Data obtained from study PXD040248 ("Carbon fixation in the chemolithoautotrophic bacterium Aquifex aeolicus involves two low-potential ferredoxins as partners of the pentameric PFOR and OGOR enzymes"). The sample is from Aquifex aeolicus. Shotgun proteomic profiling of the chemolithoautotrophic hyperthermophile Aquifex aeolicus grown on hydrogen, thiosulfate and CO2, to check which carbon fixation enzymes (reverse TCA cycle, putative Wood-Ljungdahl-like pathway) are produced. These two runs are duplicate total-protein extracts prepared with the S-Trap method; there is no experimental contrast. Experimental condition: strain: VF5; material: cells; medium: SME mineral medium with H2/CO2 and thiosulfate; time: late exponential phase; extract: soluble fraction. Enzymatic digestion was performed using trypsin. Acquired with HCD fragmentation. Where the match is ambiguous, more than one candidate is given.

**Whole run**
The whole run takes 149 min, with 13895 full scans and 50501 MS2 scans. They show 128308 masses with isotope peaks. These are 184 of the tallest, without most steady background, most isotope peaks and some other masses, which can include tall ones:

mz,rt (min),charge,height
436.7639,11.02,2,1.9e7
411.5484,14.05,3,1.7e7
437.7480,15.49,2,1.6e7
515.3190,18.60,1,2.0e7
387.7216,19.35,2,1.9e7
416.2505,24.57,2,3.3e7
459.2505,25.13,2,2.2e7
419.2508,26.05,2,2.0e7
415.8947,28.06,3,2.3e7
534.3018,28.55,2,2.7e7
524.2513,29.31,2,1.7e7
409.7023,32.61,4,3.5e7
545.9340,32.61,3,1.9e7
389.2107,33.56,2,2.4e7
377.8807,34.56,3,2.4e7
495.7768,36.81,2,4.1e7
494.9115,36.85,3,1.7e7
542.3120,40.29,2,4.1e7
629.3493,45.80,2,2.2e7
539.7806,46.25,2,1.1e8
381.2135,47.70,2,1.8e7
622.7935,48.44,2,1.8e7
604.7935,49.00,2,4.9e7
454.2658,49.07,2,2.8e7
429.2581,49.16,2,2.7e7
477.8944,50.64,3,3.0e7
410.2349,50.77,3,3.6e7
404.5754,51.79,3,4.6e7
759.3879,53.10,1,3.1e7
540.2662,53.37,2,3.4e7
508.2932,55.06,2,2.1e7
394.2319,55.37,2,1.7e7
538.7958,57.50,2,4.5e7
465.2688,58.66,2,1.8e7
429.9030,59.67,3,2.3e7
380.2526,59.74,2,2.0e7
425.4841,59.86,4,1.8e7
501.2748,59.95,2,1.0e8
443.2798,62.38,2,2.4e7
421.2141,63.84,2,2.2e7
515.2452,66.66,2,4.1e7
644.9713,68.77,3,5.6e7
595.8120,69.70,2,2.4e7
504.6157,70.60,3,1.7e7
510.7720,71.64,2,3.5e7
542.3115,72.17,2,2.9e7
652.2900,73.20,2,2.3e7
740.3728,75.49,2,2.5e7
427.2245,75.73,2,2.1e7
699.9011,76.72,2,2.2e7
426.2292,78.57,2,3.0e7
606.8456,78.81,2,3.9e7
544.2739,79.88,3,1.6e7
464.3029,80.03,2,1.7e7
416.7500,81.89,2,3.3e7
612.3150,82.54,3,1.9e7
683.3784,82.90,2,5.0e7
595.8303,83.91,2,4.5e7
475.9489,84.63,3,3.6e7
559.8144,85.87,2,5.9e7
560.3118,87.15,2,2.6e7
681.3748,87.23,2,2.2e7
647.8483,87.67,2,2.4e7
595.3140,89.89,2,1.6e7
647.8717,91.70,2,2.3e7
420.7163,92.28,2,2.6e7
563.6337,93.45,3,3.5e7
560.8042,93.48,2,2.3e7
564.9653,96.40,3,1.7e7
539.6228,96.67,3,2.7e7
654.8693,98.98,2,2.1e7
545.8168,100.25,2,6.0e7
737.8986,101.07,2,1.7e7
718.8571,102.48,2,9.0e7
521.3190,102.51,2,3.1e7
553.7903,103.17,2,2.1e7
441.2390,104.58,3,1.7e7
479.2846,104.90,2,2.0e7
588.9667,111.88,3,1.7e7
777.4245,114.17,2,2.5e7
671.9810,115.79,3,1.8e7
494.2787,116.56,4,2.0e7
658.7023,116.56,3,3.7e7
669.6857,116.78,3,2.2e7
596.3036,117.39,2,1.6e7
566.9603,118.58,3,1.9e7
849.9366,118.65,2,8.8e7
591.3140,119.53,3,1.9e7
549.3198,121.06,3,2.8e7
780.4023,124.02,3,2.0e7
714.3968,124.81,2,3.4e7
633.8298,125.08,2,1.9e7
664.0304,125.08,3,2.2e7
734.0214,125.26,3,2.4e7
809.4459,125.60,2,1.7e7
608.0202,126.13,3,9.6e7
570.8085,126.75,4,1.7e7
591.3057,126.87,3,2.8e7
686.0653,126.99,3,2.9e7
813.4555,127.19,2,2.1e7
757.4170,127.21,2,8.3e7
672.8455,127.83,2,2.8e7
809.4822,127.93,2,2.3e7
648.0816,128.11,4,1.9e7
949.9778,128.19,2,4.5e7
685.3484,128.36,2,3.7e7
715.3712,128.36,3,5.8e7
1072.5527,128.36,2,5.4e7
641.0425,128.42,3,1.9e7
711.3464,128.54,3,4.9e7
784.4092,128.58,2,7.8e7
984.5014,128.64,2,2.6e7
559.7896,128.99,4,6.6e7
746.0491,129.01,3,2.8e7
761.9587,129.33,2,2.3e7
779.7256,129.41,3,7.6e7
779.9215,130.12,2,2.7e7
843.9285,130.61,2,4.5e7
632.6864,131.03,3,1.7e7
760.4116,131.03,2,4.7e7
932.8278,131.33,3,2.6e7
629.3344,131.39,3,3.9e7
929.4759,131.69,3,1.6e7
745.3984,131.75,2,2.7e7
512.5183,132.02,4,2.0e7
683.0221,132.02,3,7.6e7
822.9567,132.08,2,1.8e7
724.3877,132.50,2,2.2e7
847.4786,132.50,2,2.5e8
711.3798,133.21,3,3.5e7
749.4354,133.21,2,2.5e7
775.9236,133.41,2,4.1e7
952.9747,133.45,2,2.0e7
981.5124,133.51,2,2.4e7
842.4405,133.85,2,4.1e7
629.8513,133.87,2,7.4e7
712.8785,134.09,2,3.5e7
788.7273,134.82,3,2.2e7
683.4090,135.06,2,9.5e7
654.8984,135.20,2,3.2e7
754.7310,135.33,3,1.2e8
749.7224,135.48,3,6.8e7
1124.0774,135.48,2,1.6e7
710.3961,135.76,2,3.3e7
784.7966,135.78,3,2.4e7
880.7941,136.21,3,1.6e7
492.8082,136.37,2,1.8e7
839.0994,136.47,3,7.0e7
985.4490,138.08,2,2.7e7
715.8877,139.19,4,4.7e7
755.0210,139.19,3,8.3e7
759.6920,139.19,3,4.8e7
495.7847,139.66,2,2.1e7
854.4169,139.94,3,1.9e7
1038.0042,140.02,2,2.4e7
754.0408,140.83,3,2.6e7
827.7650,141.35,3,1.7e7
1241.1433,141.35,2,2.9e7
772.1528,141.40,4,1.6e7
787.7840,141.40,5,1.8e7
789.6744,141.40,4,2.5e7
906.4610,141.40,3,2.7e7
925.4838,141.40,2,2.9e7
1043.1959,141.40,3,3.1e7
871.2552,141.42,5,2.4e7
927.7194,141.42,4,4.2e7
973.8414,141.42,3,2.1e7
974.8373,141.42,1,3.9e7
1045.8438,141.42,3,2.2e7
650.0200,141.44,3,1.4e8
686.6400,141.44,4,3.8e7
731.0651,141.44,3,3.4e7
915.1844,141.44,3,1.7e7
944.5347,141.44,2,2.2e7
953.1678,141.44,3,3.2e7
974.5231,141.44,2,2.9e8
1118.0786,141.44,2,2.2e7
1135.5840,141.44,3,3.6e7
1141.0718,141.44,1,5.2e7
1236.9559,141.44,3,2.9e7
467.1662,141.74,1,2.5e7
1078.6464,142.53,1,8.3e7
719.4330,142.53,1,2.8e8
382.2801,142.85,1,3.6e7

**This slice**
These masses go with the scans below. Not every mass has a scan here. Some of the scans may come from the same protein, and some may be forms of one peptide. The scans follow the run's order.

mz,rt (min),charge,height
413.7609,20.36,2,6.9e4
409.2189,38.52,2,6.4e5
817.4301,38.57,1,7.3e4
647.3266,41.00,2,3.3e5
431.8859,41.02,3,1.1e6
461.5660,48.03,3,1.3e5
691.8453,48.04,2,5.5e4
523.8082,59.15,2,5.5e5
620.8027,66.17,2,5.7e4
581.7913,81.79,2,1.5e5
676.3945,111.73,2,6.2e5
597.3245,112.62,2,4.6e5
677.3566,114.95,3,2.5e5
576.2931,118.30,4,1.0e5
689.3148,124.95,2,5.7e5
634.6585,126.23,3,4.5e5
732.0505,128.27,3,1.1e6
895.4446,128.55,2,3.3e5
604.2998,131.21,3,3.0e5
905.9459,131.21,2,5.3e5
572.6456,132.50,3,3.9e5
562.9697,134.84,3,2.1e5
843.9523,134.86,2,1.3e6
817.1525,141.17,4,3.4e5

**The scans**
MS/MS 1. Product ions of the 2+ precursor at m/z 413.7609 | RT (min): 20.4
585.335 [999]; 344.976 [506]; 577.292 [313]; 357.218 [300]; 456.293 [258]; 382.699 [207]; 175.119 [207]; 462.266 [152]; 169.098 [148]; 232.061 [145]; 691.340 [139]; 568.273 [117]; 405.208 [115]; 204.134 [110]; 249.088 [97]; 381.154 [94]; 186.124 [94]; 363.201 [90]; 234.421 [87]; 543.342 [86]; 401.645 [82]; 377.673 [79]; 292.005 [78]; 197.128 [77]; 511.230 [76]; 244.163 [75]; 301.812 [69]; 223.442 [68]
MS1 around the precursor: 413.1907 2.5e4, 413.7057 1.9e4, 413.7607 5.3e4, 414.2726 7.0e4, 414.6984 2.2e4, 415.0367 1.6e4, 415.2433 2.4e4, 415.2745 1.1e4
Marked peaks:
175.119,y1
357.218,y6++
456.293,y4
585.335,y5
Best match: IKEAIPR (confidence 98%)
Source protein: sulfiredoxin (aq_324, O66661)

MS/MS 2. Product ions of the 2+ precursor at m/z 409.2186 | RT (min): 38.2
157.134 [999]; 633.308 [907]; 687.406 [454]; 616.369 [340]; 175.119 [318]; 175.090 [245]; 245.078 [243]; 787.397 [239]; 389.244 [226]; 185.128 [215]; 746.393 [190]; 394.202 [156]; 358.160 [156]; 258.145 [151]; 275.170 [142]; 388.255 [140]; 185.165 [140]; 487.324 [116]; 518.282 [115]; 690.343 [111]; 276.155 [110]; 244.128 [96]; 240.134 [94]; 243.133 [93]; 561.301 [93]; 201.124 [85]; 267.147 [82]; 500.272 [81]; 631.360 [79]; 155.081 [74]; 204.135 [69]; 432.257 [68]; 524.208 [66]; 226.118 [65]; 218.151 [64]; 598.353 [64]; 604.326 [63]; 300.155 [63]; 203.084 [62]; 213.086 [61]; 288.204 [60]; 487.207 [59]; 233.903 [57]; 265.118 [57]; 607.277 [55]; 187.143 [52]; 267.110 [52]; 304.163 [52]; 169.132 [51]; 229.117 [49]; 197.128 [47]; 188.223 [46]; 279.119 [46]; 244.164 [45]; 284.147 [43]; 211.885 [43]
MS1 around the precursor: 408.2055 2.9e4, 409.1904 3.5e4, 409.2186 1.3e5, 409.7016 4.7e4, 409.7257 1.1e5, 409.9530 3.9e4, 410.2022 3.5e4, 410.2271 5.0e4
Marked peaks:
157.134,a2
185.128,b2
258.145,y2-H2O
276.155,y2
300.155,b3
358.160,int LDE
389.244,y3
487.207,int DELE
500.272,y4-H2O
518.282,y4
633.308,y5
746.393,y6
Best match: ALDELEK (confidence 99%)
Source protein: Ribosome hibernation promoting factor (hpf, O67537)
Likely co-fragmented peptide: MAEVLGAK (2+, m/z 409.73): b2 203.084, y2 218.151, y3 275.170, y4 388.255, y5 487.324, y6 616.369, y7 687.406

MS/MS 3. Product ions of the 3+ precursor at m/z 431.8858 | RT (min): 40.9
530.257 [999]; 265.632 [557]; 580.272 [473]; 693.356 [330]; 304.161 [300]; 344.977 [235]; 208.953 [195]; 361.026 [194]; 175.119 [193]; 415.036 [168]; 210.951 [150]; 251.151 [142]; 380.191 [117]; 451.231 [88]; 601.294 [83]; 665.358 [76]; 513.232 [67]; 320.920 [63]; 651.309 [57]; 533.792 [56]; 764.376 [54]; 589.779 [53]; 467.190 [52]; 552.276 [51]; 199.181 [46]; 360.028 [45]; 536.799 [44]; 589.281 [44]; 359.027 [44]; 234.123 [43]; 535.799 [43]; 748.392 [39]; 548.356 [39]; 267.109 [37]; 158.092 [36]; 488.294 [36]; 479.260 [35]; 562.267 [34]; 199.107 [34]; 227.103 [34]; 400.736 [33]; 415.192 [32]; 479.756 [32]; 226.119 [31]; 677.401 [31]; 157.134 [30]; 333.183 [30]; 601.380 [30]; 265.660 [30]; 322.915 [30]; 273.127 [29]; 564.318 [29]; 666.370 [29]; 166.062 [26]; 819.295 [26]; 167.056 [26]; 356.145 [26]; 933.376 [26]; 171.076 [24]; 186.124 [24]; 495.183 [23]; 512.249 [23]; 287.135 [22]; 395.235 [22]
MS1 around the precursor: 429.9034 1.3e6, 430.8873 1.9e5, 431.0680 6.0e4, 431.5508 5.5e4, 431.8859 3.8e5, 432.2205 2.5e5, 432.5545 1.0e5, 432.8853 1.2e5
Marked peaks:
158.092,y1-NH3
175.119,y1
199.107,int PE-CO
226.119,b4++
227.103,int PE
251.151,b2
265.632,y4++
267.109,int HE
287.135,y2-NH3
304.161,y2
356.145,int PEE
380.191,b3
415.192,y3-H2O
451.231,b4
467.190,int HEAE
512.249,y4-H2O
513.232,y4-NH3
530.257,y4
552.276,a5
562.267,b5-H2O
580.272,b5
601.294,y5
665.358,a6
693.356,b6
Best match: LHEAELAPEER (confidence 99%)
Source protein: Ribosome hibernation promoting factor (hpf, O67537)

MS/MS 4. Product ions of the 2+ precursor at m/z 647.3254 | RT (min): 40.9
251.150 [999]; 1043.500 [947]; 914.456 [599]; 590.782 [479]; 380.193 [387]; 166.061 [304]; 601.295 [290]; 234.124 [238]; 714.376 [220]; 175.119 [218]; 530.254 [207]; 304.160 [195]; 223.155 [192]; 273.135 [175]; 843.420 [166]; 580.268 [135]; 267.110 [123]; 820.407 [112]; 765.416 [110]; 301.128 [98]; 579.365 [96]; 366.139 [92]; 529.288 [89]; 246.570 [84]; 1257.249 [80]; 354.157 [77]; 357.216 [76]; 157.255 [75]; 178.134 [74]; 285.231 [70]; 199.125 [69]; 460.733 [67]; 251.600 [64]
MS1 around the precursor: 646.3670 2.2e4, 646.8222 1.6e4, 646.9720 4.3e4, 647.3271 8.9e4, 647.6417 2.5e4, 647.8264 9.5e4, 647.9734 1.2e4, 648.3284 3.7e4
Same neutral mass as scan 3, in a different charge state and at about the same time. The peaks in common include that scan's b2, b3, b5, y1, y2, y4 and y5.
Marked peaks:
175.119,y1
223.155,a2
251.150,b2
267.110,int HE
304.160,y2
380.193,b3
530.254,y4
580.268,b5
590.782,y10++
601.295,y5
714.376,y6
843.420,y7
914.456,y8
1043.500,y9
Best match: LHEAELAPEER (confidence 99%)
Source protein: Ribosome hibernation promoting factor (hpf, O67537)

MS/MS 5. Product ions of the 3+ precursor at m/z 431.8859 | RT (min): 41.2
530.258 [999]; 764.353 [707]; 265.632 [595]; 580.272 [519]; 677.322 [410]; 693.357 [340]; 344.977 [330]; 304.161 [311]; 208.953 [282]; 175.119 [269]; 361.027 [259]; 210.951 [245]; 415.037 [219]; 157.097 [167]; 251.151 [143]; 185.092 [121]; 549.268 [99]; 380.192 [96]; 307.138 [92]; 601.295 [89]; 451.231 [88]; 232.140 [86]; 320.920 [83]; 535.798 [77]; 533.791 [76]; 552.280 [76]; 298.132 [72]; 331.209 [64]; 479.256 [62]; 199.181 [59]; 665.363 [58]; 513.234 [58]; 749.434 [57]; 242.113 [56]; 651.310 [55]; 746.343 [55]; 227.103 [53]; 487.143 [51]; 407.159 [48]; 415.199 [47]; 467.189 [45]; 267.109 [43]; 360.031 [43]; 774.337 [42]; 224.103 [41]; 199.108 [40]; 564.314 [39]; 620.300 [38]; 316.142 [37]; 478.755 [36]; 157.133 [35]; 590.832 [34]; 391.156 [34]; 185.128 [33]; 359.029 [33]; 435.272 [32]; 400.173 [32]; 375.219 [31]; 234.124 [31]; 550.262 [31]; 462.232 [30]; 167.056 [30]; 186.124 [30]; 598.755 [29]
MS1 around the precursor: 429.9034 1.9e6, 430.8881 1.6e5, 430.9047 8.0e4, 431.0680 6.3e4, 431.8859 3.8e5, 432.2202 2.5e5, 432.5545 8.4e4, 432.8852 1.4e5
The same precursor as scan 3 and at about the same time. Recurring here: that scan's b4, b5, b6, y1, y2, y4, y4++ and y5.
Marked peaks:
157.133,int LA-CO
175.119,y1
185.128,int LA
199.108,int PE-CO
227.103,int PE
251.151,b2
265.632,y4++
267.109,int HE
304.161,y2
380.192,b3
451.231,b4
467.189,int HEAE
513.234,y4-NH3
530.258,y4
552.280,a5
580.272,b5
601.295,y5
665.363,a6
693.357,b6
Best match: LHEAELAPEER (confidence 99%)
Source protein: Ribosome hibernation promoting factor (hpf, O67537)

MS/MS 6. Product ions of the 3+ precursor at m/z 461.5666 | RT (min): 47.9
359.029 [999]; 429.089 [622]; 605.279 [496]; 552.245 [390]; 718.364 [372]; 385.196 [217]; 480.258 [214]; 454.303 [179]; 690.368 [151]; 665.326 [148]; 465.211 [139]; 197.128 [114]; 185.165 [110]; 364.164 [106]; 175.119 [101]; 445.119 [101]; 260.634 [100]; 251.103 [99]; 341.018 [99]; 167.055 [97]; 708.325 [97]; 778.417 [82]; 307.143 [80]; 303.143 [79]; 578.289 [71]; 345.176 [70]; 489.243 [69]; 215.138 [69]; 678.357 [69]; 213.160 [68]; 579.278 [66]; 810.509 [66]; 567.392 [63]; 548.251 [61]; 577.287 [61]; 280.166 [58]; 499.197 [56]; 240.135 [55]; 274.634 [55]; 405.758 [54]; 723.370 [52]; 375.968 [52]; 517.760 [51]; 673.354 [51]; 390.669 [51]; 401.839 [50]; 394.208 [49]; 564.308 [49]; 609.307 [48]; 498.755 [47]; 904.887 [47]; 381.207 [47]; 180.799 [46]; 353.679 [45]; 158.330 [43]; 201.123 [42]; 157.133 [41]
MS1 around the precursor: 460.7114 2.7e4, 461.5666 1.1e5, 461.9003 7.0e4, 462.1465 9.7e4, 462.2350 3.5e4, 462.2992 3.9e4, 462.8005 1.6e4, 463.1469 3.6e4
Marked peaks:
274.634,b5++
303.143,b6++
307.143,y2
364.164,y3
385.196,b4
465.211,y4
548.251,b5
552.245,y5
577.287,a6
605.279,b6
665.326,y6
690.368,a7
718.364,b7
778.417,y7
Best match: RGGNYGLLSTGC(cam)K (confidence 99%)
Source protein: Ribosome hibernation promoting factor (hpf, O67537)

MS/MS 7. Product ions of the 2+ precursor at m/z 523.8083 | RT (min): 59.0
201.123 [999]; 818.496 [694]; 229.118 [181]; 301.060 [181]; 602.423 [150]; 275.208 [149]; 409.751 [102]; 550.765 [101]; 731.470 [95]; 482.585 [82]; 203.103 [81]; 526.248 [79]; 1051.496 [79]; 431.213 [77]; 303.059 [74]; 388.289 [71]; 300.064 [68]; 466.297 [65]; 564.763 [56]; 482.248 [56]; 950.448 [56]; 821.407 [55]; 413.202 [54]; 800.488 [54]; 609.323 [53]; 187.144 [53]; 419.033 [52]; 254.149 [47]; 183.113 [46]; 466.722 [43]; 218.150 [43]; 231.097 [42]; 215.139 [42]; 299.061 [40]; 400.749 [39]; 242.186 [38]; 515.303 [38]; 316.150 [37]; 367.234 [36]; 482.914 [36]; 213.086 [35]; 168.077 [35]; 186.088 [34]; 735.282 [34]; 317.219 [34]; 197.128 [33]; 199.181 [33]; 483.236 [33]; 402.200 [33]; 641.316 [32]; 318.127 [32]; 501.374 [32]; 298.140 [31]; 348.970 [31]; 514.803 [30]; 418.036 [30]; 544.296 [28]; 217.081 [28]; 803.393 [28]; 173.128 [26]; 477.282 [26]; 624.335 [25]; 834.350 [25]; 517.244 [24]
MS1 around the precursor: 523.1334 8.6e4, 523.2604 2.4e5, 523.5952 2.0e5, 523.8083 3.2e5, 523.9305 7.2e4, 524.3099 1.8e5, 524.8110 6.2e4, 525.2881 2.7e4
Marked peaks:
187.144,int TL-CO
197.128,int TL-H2O
201.123,a2
203.103,int ET-CO
213.086,int ET-H2O
215.139,int TL
217.081,int SE
229.118,b2
231.097,int ET
242.186,int IK
275.208,y2
298.140,b3-H2O
316.150,b3
318.127,int SET
388.289,y3
400.749,y7-H2O++
409.751,y7++
431.213,int LSET
466.297,y8++
501.374,y4
514.803,prec-H2O++
515.303,prec-H2O++ 13C
602.423,y5
641.316,b6-H2O
731.470,y6
800.488,y7-H2O
818.496,y7
Best match: DLSETLIKK (confidence 99%)
Source protein: sulfiredoxin (aq_324, O66661)

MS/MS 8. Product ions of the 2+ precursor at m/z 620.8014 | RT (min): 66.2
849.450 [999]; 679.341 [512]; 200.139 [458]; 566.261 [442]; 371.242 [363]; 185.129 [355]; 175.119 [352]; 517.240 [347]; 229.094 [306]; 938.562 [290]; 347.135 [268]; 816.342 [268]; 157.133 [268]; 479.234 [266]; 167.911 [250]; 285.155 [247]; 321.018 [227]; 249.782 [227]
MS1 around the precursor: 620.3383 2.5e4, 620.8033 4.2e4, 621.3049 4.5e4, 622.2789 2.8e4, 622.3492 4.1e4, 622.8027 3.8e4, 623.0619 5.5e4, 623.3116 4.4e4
Marked peaks:
229.094,b3
479.234,y4
566.261,y5
679.341,y6
849.450,y8
Best match: GGNYGLLSTGC(pam)K (confidence 40%)
Source protein: Ribosome hibernation promoting factor (hpf, O67537), if the peptide is right

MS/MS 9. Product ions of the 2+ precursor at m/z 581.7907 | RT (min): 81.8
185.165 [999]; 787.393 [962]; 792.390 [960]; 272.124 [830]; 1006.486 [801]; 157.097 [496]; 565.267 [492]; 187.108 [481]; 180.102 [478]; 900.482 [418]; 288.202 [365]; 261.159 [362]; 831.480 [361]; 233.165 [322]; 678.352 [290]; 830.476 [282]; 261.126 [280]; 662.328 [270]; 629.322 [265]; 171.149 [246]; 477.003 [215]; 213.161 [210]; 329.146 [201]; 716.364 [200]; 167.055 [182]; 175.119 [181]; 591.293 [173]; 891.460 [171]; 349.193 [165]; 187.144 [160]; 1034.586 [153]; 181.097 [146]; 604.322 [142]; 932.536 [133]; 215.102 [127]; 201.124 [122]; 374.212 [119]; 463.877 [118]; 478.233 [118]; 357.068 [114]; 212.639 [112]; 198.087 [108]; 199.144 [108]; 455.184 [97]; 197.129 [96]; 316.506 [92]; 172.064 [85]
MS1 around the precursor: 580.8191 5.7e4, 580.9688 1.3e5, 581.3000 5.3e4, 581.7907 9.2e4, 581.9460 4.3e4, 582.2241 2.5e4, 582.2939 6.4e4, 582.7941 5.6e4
Marked peaks:
157.097,b2
261.126,y2-NH3
272.124,b3
329.146,int DVN
349.193,y3
478.233,y4
565.267,y5
678.352,y6
792.390,y7
891.460,y8
1006.486,y9
Best match: GVDVNISEAMK (confidence 99%)
Source protein: Ribosome hibernation promoting factor (hpf, O67537)
Likely co-fragmented peptide: LM(ox)LASPEDIR (2+, m/z 580.80): y1 175.119, y2 288.202, b3 374.212, y5 629.322, y7 787.393, y8 900.482

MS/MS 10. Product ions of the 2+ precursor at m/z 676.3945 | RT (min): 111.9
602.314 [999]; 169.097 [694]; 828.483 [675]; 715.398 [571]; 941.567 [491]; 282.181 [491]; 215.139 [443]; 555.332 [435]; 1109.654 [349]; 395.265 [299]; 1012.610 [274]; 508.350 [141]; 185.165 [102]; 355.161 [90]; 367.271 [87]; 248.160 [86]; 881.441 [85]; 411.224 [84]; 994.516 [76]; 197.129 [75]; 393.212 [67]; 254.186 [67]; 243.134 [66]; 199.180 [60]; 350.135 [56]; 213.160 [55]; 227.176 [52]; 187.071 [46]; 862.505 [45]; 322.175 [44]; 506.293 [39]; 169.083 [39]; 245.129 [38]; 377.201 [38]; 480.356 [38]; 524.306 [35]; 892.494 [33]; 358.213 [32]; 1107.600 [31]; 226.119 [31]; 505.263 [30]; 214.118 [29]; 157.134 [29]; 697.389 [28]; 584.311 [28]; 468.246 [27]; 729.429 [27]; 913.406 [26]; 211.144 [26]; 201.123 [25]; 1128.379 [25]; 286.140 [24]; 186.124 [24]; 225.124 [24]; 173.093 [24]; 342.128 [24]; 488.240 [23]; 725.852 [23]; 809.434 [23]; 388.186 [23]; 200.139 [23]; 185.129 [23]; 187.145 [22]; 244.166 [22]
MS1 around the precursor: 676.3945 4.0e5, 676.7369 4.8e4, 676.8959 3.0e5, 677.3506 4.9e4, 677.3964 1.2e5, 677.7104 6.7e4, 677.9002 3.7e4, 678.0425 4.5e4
Marked peaks:
157.134,int AI-CO
169.097,int PA
185.129,int AI
199.180,int II-CO
211.144,int IP
215.139,a2
225.124,b2-H2O
226.119,int PQ
227.176,int II
243.134,b2
248.160,y2
282.181,int IPA
322.175,b3-H2O
355.161,int PQE
377.201,y3
393.212,b4-H2O
395.265,int IPAI
411.224,b4
468.246,int LPQE
488.240,y4-NH3
505.263,y4
506.293,b5-H2O
508.350,int PAIIL
524.306,b5
555.332,y10++
602.314,y5
697.389,y6-H2O
715.398,y6
828.483,y7
941.567,y8
1012.610,y9
1109.654,y10
Best match: EIPAIILPQETK (confidence 99%)
Source protein: sulfiredoxin (aq_324, O66661)

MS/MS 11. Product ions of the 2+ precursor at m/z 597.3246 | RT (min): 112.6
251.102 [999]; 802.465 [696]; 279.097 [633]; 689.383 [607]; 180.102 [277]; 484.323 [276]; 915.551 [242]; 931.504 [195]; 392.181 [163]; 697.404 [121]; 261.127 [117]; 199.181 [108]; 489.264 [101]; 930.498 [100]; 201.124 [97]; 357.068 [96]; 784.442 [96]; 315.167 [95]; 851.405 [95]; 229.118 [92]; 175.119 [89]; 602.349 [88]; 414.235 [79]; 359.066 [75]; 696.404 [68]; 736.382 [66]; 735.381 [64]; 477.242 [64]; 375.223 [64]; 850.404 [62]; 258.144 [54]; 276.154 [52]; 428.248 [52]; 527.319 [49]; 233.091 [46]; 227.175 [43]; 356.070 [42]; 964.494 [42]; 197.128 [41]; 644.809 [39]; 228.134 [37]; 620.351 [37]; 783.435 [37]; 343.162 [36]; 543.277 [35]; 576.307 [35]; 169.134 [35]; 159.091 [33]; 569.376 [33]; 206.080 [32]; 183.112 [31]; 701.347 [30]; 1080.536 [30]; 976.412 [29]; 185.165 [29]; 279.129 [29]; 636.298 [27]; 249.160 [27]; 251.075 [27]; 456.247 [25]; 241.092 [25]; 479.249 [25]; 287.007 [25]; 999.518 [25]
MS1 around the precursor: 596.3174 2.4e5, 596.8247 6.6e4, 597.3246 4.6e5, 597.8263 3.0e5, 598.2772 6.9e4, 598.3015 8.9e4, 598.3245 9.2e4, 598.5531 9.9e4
Marked peaks:
183.112,int IS-H2O
199.181,int II-CO
201.124,int IS
227.175,int II
228.134,int LN
229.118,int VE
251.102,a2
258.144,y2-H2O
276.154,y2
279.097,b2
315.167,int SLN
343.162,int NVE
375.223,y3
392.181,b3
414.235,int SLNV
428.248,int ISLN
456.247,int LNVE
489.264,y4
602.349,y5
689.383,y6
802.465,y7
915.551,y8
Best match: DYIISLNVEK (confidence 99%)
Source protein: sulfiredoxin (aq_324, O66661)
Likely co-fragmented peptide: LM(ox)FSPDPLVR (2+, m/z 595.82): y1 175.119, b2 261.127, y4 484.323, y6 696.404, y7 783.435, y8 930.498

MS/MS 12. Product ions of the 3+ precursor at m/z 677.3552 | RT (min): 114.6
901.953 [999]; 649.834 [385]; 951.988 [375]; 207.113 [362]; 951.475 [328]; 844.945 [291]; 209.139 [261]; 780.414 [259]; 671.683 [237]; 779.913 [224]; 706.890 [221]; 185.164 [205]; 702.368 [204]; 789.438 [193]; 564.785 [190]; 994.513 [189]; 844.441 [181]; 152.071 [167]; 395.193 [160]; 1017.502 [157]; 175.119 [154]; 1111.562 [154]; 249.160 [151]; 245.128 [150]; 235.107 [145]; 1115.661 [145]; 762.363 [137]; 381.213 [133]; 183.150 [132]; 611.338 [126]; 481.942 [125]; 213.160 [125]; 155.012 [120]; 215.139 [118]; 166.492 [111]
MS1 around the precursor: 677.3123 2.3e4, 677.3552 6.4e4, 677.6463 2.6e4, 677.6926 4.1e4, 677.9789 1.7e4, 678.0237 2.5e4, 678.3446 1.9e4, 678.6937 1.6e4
Marked peaks:
175.119,y1
395.193,y6++
564.785,y9++
649.834,y11++
671.683,prec-NH3+++
779.913,y13++
780.414,y13++ 13C
844.441,y14++
844.945,y14++ 13C
901.953,y15++
951.475,y16++
Best match: KVDEFLGLPLEEAERER (confidence 99%)
Source protein: sulfiredoxin (aq_324, O66661)

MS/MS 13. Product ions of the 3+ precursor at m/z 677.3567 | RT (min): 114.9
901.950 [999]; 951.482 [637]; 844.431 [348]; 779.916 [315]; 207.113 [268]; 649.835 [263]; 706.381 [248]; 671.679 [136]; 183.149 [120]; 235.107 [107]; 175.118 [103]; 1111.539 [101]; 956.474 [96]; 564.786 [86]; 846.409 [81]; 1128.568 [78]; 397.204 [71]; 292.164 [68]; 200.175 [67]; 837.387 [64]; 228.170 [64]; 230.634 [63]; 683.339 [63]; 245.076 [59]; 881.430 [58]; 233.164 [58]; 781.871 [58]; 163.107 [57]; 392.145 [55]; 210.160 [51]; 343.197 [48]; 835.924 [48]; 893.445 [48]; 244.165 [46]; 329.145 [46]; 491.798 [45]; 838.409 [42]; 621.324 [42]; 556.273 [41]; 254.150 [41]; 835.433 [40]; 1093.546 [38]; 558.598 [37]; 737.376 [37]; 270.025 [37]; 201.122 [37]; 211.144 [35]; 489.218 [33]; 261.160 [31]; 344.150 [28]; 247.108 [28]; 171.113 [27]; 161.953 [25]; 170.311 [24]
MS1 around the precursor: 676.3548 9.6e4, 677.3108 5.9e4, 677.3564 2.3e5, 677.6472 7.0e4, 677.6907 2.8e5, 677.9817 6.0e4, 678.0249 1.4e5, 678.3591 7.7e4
Same precursor as scan 12 and at about the same time. Shared peaks include scan 12's y1, y9++, y11++, y13++, y14++, y15++ and y16++.
Marked peaks:
171.113,int LG
175.118,y1
200.175,a2
210.160,b2-H2O
211.144,b2-NH3
228.170,b2
230.634,y3++
233.164,int FL-CO
245.076,int DE
261.160,int FL
343.197,b3
392.145,int DEF
556.273,y9-NH3++
564.786,y9++
621.324,y10++
649.835,y11++
671.679,prec-NH3+++
706.381,y12++
779.916,y13++
835.433,y14-H2O++
835.924,y14-NH3++
844.431,y14++
893.445,y15-NH3++
901.950,y15++
951.482,y16++
1111.539,y9-NH3
1128.568,y9
Best match: KVDEFLGLPLEEAERER (confidence 99%)
Source protein: sulfiredoxin (aq_324, O66661)

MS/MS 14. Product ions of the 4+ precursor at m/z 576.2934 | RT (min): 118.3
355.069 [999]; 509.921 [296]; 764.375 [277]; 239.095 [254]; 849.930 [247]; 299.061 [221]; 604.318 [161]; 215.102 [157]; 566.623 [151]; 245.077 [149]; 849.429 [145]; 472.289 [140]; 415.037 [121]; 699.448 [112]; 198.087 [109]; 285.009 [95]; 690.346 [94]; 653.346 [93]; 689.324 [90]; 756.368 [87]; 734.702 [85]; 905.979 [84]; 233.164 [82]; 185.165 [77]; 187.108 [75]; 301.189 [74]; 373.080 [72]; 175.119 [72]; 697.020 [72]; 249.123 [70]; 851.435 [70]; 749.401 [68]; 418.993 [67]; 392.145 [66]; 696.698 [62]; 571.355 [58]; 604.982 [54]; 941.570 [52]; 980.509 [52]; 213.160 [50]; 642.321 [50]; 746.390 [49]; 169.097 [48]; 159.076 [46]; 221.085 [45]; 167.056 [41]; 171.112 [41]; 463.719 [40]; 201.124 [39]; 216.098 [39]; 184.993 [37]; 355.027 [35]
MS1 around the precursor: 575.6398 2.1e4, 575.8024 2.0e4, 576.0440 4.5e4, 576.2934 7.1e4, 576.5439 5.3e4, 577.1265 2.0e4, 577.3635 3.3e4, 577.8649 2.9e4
Marked peaks:
175.119,y1
187.108,a2
215.102,b2
392.145,int DEF
509.921,y12+++
566.623,y14+++
604.318,y15+++
653.346,y16+++
734.702,y18+++
764.375,y12++
849.429,y14++
849.930,y14++ 13C
905.979,y15++
Best match: VDEFLGLPLEEAERERENR isolated at M+1 (confidence 80%)
Source protein: sulfiredoxin (aq_324, O66661), if the peptide is right

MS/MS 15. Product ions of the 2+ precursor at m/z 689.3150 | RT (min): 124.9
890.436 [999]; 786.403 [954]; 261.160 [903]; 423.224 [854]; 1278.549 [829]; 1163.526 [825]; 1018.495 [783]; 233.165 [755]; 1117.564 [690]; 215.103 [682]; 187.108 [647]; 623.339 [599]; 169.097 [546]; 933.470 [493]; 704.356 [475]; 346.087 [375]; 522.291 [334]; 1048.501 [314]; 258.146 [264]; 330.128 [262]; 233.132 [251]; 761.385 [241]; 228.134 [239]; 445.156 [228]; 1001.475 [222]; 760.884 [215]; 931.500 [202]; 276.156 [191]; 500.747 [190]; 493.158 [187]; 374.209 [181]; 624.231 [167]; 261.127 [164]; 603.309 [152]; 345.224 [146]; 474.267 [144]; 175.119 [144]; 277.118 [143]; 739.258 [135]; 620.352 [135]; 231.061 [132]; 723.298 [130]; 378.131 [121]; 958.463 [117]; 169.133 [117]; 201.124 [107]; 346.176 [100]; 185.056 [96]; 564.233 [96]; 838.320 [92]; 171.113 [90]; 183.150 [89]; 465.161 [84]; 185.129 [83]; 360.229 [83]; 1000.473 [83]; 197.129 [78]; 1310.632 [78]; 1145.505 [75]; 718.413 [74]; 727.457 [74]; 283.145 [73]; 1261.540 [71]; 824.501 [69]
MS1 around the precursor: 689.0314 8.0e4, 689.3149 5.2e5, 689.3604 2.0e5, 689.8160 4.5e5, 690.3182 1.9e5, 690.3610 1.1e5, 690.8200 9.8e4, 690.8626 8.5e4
Marked peaks:
187.108,a2
201.124,int TV
215.103,b2
231.061,int DD
258.146,y2-H2O
276.156,y2
277.118,int FE
330.128,b3
346.087,int DDD
378.131,int DDF
423.224,y3
445.156,b4
493.158,int DDDF
522.291,y4
623.339,y5
786.403,y6
838.320,b7-H2O
933.470,y7
1048.501,y8
1145.505,y9-H2O
1163.526,y9
1278.549,y10
Best match: VDDDFYTVFEK (confidence 99%)
Source protein: sulfiredoxin (aq_324, O66661)
Likely co-fragmented peptide: FLVQWTEEGIR (2+, m/z 689.36): y1 175.119, b2 261.160, y3 345.224, b3 360.229, y4 474.267, y5 603.309, y6 704.356, y7 890.436, y8 1018.495, y9 1117.564

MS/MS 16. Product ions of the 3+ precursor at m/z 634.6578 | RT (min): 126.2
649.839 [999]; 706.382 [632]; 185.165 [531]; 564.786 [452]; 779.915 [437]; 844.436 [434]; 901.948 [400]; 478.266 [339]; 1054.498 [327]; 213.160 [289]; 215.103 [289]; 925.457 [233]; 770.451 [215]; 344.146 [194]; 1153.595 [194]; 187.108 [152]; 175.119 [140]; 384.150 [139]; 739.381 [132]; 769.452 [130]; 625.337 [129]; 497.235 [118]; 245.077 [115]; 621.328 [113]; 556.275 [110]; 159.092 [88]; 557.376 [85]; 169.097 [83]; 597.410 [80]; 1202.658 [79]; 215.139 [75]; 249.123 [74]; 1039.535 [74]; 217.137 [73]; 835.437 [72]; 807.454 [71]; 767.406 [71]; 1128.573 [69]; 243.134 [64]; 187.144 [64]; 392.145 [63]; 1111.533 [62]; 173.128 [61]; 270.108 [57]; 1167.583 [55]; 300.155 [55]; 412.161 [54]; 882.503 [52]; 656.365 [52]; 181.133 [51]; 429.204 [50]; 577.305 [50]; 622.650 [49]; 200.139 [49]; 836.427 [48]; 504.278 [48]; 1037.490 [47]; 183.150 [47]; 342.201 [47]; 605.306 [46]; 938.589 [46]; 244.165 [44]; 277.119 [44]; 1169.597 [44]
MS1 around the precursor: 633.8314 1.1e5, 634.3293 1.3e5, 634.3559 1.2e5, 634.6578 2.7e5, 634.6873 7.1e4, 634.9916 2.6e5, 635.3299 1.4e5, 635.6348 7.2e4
Against scan 12, this peptide measures about 128.09 Da lighter. Shared peaks include that scan's y1, y9++, y11++, y13++, y14++ and y15++.
Marked peaks:
175.119,y1
187.108,a2
215.103,b2
215.139,int LE-CO
243.134,int LE
245.077,int DE
249.123,int EF-CO
277.119,int EF
344.146,b3
392.145,int DEF
556.275,y9-NH3++
564.786,y9++
621.328,y10++
649.839,y11++
706.382,y12++
779.915,y13++
835.437,y14-H2O++
844.436,y14++
901.948,y15++
1111.533,y9-NH3
1128.573,y9
Best match: VDEFLGLPLEEAERER (confidence 99%)
Source protein: sulfiredoxin (aq_324, O66661)
Likely co-fragmented peptide: VLEWNFPYAK (2+, m/z 633.83): b2 213.160, b3 342.201, y4 478.266, y5 625.337, y6 739.381, y7 925.457, y8 1054.498, y9 1167.583

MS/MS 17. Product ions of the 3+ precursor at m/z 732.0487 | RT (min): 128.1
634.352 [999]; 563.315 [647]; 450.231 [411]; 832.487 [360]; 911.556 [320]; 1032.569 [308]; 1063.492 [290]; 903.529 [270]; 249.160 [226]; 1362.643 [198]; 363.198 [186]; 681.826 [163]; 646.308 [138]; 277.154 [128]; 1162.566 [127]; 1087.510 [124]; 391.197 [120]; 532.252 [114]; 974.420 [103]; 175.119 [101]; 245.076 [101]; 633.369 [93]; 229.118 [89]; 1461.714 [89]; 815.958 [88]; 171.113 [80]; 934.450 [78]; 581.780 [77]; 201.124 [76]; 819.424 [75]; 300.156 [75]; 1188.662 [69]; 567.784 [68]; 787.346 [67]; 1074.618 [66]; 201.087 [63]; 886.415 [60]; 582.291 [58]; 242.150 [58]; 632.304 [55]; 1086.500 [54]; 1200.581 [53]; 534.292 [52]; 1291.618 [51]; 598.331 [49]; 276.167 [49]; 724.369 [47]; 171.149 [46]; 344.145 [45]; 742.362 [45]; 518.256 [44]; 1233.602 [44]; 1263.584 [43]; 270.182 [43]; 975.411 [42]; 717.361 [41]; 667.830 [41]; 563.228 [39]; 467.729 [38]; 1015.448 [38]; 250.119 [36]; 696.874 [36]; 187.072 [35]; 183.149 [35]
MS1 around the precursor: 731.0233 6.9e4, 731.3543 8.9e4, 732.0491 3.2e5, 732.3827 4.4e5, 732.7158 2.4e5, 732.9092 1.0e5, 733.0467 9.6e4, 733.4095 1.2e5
Marked peaks:
171.113,int AV
175.119,y1
187.072,int GE
201.087,int EA
201.124,int IS
229.118,int EV
245.076,int ED
249.160,a2
270.182,int AVV
276.167,y2
277.154,b2
300.156,int VEA
344.145,int DEV
363.198,y3
450.231,y4
467.729,b8++
532.252,b9++
534.292,b4
563.315,y5
581.780,b10++
634.352,y6
646.308,b11++
681.826,b12++
819.424,b7
832.487,y8
903.529,y9
934.450,b8
1032.569,y10
1063.492,b9
1162.566,b10
1291.618,b11
1362.643,b12
1461.714,b13
Best match: YLKEVGEDEVEAVVAISSTR (confidence 99%)
Source protein: Ribosome hibernation promoting factor (hpf, O67537)
Likely co-fragmented peptide: YLNYPIALEGALK (2+, m/z 732.91): b3 391.197, y9 911.556, y10 1074.618, y11 1188.662

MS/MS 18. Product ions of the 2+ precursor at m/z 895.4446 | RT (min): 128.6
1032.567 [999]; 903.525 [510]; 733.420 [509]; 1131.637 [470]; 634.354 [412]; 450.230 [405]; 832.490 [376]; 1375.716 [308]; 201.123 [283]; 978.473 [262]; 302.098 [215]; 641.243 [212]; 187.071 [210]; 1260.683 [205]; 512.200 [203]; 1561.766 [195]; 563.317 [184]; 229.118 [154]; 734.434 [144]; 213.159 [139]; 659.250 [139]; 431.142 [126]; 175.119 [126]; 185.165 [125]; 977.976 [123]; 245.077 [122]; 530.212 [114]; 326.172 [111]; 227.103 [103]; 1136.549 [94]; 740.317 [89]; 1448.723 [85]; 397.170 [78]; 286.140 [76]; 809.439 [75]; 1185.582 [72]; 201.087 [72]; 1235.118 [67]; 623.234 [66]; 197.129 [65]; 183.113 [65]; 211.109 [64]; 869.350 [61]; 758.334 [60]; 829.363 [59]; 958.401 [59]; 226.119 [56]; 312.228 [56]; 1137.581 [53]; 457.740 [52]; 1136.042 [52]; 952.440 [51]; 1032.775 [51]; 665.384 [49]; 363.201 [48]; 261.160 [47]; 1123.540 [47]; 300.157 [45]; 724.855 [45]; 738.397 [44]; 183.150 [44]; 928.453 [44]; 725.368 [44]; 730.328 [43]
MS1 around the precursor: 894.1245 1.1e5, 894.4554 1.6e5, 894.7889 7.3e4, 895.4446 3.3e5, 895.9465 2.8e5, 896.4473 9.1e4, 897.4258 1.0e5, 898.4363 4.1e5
Compared with scan 17, the neutral mass is about 404.25 Da lighter. Shared peaks include scan 17's y1, y3, y4, y5, y6, y8, y9 and y10. Moved by the same mass: scan 17's b8 to 530.212 (b5 here), b9 to 659.250 (b6 here), b10 to 758.334 (b7 here), b12 to 958.401 (b9 here).
Marked peaks:
175.119,y1
187.071,int GE
201.087,int EA
201.123,a2
211.109,b2-H2O
229.118,b2
245.077,int ED
286.140,b3
300.157,int VEA
302.098,int GED
363.201,y3
397.170,b4-H2O
431.142,int GEDE
450.230,y4
512.200,b5-H2O
530.212,b5
563.317,y5
634.354,y6
641.243,b6-H2O
659.250,b6
730.328,a7
733.420,y7
740.317,b7-H2O
758.334,b7
832.490,y8
869.350,b8-H2O
903.525,y9
958.401,b9
1032.567,y10
1131.637,y11
1260.683,y12
1375.716,y13
1561.766,y15
Best match: EVGEDEVEAVVAISSTR (confidence 99%)
Source protein: Ribosome hibernation promoting factor (hpf, O67537)

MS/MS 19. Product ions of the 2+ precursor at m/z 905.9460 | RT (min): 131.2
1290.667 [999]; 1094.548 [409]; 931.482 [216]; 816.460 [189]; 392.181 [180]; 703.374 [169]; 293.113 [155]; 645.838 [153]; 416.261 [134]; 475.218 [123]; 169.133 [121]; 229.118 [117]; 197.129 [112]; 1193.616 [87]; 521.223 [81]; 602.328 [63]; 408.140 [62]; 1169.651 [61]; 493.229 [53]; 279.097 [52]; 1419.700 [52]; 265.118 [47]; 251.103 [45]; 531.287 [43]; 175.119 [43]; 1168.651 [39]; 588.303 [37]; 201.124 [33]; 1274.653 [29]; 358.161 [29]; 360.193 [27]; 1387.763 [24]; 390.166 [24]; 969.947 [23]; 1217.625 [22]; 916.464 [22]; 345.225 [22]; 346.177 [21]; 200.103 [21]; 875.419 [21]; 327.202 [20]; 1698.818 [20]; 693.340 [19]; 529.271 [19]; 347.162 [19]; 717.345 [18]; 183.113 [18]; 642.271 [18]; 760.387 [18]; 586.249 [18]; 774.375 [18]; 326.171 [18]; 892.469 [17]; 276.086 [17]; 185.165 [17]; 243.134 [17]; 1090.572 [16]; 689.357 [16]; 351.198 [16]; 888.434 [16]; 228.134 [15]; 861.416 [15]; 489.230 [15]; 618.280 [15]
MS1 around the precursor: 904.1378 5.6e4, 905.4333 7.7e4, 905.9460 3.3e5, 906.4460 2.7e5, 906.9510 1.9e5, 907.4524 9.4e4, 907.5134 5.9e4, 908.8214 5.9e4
Marked peaks:
169.133,int PV-CO
175.119,y1
197.129,int PV
201.124,a2
229.118,b2
251.103,int DY-CO
265.118,int YE-CO
279.097,int DY
293.113,int YE
326.171,int EPV
345.225,y3
360.193,int PVY
390.166,int YEP
392.181,b3
408.140,int DYE
416.261,y4
475.218,int PVYD
493.229,a4
521.223,b4
531.287,y5
588.303,y11-H2O++
602.328,y6
618.280,b5
645.838,y12++
703.374,y7
717.345,b6
816.460,y8
931.482,y9
1094.548,y10
1193.616,y11
1290.667,y12
1419.700,y13
Best match: LDYEPVYDITADAGIR (confidence 99%)
Source protein: Archease domain-containing protein (aq_2128, O67888)

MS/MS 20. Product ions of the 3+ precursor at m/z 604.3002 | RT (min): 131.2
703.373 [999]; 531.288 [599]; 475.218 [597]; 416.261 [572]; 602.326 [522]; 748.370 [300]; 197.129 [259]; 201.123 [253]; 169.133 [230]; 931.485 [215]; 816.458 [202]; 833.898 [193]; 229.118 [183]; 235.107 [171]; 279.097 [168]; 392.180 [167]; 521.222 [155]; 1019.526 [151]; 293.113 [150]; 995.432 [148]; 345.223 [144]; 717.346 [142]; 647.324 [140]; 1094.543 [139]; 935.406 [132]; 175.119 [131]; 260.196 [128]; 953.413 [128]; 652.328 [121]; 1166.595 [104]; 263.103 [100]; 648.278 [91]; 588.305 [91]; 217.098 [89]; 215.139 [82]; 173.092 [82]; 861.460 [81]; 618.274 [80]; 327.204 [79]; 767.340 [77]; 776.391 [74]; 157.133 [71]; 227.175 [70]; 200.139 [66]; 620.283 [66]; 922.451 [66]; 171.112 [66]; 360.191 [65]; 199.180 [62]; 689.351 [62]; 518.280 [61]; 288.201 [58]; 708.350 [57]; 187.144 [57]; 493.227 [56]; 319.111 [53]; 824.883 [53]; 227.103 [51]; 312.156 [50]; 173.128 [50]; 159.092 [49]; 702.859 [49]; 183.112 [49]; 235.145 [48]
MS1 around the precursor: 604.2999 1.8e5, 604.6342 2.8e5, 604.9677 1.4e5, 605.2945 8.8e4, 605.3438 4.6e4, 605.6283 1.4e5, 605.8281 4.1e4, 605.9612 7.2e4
Same neutral mass as scan 19, in a different charge state and at about the same time. Shared peaks include that scan's y3, y4, y5, y6, y7, y8, y9 and y10.
Marked peaks:
169.133,int PV-CO
171.112,int GI
173.092,int TA
175.119,y1
187.144,int IT-CO
197.129,int PV
201.123,a2
215.139,int IT
227.103,int EP
229.118,b2
279.097,int DY
288.201,y2
293.113,int YE
345.223,y3
360.191,int PVY
392.180,b3
416.261,y4
475.218,int PVYD
493.227,a4
521.222,b4
531.288,y5
588.305,y11-H2O++
602.326,y6
618.274,b5
689.351,a6
703.373,y7
717.346,b6
816.458,y8
931.485,y9
995.432,b8
1094.543,y10
Best match: LDYEPVYDITADAGIR (confidence 99%)
Source protein: Archease domain-containing protein (aq_2128, O67888)

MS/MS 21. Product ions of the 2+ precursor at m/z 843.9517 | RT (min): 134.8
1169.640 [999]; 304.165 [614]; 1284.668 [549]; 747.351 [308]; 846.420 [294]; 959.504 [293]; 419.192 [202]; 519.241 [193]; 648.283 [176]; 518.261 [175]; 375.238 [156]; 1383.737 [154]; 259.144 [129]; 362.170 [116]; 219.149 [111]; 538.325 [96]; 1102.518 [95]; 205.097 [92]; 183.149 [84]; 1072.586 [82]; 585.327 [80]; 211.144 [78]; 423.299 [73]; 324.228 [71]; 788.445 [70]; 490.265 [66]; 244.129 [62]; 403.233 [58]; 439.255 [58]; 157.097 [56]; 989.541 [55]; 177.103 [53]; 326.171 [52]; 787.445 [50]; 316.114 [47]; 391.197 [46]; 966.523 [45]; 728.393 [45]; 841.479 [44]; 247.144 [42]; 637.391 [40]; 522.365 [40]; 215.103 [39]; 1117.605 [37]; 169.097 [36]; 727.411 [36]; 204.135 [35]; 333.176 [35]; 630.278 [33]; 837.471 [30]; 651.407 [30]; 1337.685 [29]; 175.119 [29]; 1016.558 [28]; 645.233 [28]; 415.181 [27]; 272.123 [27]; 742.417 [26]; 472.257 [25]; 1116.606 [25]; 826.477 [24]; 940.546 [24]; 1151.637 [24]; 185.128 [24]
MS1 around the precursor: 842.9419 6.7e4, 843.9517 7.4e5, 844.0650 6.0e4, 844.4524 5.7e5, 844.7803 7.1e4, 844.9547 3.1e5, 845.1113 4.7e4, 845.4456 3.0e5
Marked peaks:
157.097,b2
177.103,int GF-CO
183.149,int PI-CO
204.135,y2
205.097,int GF
211.144,int PI
215.103,int VD
219.149,int FV-CO
247.144,int FV
304.165,b3
316.114,int EGE
324.228,int PIL
326.171,int DPI
333.176,y3
362.170,int FVD
375.238,a4
403.233,b4
415.181,int VEGE
419.192,int GFVD
423.299,int PILV
439.255,int DPIL
490.265,a5
518.261,b5
519.241,y5
522.365,int PILVV
585.327,y11++
630.278,y6-H2O
648.283,y6
651.407,int PILVVE
728.393,b7
747.351,y7
841.479,b8
846.420,y8
940.546,b9
959.504,y9
1072.586,y10
1151.637,y11-H2O
1169.640,y11
1284.668,y12
1383.737,y13
Best match: VGFVDPILVVEGEEGK (confidence 99%)
Source protein: sulfiredoxin (aq_324, O66661)

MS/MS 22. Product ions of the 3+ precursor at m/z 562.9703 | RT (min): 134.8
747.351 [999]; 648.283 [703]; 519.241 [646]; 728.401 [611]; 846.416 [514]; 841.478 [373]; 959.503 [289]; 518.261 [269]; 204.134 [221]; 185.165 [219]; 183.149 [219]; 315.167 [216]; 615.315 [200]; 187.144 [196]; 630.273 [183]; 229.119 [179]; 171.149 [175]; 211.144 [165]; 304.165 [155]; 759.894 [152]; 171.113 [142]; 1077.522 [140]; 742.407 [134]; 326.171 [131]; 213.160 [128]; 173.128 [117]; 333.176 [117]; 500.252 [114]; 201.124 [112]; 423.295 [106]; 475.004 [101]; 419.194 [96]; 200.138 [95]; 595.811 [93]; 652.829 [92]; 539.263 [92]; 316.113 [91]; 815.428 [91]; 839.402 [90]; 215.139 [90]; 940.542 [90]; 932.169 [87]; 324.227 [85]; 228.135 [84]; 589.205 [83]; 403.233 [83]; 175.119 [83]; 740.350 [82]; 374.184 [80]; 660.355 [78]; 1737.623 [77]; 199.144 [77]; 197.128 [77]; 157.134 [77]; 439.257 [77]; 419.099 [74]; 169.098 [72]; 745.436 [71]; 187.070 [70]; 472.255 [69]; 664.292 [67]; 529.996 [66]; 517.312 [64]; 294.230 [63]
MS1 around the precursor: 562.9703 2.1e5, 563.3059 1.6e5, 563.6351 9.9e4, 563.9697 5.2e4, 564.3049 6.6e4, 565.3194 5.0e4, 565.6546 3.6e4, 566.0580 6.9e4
The same neutral mass as scan 21, at another charge and at about the same time. Shared peaks include that scan's b9, y2, y3, y5, y6, y7, y8 and y9.
Marked peaks:
171.149,int VV-CO
183.149,int PI-CO
185.165,int LV-CO
187.070,int EG
199.144,int VV
201.124,int VE-CO
204.134,y2
211.144,int PI
213.160,int LV
229.119,int VE
304.165,b3
315.167,y3-H2O
316.113,int EGE
324.227,int PIL
326.171,int DPI
333.176,y3
374.184,y7++
403.233,b4
419.194,int GFVD
423.295,int PILV
439.257,int DPIL
500.252,b5-H2O
518.261,b5
519.241,y5
615.315,b6
630.273,y6-H2O
648.283,y6
728.401,b7
747.351,y7
841.478,b8
846.416,y8
940.542,b9
959.503,y9
Best match: VGFVDPILVVEGEEGK (confidence 99%)
Source protein: sulfiredoxin (aq_324, O66661)

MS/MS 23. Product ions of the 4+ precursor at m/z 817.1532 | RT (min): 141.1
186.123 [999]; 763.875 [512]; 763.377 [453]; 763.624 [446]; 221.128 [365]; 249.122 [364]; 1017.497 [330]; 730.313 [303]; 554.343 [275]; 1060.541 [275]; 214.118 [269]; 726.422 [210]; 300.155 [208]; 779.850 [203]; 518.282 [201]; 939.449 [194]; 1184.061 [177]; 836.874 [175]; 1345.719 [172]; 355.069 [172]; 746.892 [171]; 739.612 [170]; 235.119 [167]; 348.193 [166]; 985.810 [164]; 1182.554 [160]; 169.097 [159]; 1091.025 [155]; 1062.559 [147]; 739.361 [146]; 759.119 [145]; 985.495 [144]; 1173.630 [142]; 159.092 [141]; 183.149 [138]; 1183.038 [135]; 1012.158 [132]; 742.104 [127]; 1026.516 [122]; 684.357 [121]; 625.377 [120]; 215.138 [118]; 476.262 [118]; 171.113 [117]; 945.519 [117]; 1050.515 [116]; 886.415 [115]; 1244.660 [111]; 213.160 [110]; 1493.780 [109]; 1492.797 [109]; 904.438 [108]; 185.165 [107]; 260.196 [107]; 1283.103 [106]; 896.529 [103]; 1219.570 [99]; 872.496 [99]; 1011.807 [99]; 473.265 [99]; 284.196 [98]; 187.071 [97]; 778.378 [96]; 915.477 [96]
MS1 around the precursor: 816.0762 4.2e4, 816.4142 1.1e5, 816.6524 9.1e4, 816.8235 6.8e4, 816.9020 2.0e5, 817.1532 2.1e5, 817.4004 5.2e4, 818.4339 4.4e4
Marked peaks:
159.092,W immonium
186.123,a2
214.118,b2
300.155,int AID
348.193,int VFT
473.265,y8++
476.262,int PHGAI
518.282,y4
746.892,y13++
763.377,y27++++
763.624,y27++++ 13C
763.875,y27++++ 13C2
836.874,b15++
886.415,b16++
939.449,y25+++
945.519,y8
1017.497,y27+++
1026.516,y18++
1050.515,y28+++
1060.541,y9
1091.025,y19++
1173.630,y10
1184.061,y20++
1219.570,y21++
1244.660,y11
1345.719,y12
1492.797,y13
Best match: NVPHGAIHAWEEDTDVFTAIDKALDELEK isolated at M+2 (confidence 98%)
Source protein: Ribosome hibernation promoting factor (hpf, O67537)

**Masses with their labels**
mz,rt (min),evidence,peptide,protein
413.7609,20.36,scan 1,IKEAIPR,sulfiredoxin (O66661)
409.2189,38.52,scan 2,ALDELEK,hpf
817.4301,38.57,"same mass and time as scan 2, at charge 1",ALDELEK,hpf
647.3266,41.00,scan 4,LHEAELAPEER,hpf
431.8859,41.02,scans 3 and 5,LHEAELAPEER,hpf
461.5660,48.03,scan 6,RGGNYGLLSTGC(cam)K,hpf
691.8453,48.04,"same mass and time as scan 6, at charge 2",RGGNYGLLSTGC(cam)K,hpf
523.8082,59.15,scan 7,DLSETLIKK,sulfiredoxin (O66661)
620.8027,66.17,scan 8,GGNYGLLSTGC(pam)K (only a guess),"hpf, if the peptide is right"
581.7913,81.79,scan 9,GVDVNISEAMK,hpf
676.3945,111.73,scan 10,EIPAIILPQETK,sulfiredoxin (O66661)
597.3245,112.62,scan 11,DYIISLNVEK,sulfiredoxin (O66661)
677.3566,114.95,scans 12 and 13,KVDEFLGLPLEEAERER,sulfiredoxin (O66661)
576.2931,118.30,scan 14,VDEFLGLPLEEAERERENR isolated at M+1 (uncertain),"sulfiredoxin (O66661), if the peptide is right"
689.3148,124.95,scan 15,VDDDFYTVFEK,sulfiredoxin (O66661)
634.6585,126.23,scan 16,VDEFLGLPLEEAERER,sulfiredoxin (O66661)
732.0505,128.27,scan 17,YLKEVGEDEVEAVVAISSTR,hpf
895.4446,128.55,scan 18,EVGEDEVEAVVAISSTR,hpf
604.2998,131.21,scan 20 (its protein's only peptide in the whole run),LDYEPVYDITADAGIR,Archease domain-containing protein (O67888) (rests on one peptide)
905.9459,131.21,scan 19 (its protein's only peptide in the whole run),LDYEPVYDITADAGIR,Archease domain-containing protein (O67888) (rests on one peptide)
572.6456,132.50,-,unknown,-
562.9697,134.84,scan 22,VGFVDPILVVEGEEGK,sulfiredoxin (O66661)
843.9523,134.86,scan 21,VGFVDPILVVEGEEGK,sulfiredoxin (O66661)
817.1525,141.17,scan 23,NVPHGAIHAWEEDTDVFTAIDKALDELEK isolated at M+2,hpf

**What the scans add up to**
- Scans 1, 7, 10, 11, 12, 13, 15, 16, 21 and 22: 8 peptides of sulfiredoxin (aq_324, O66661). These scans cover residues 31-39, 47-62, 82-103, 168-184 and 232-249 of its 260 residues. Scan 14 may belong here too.
- Scans 2, 3, 4, 5, 6, 9, 17, 18 and 23: 7 peptides of Ribosome hibernation promoting factor (hpf, O67537). These scans cover residues 26-36, 49-68, 93-121, 144-154 and 204-216 of its 218 residues. Scan 8 may belong here too.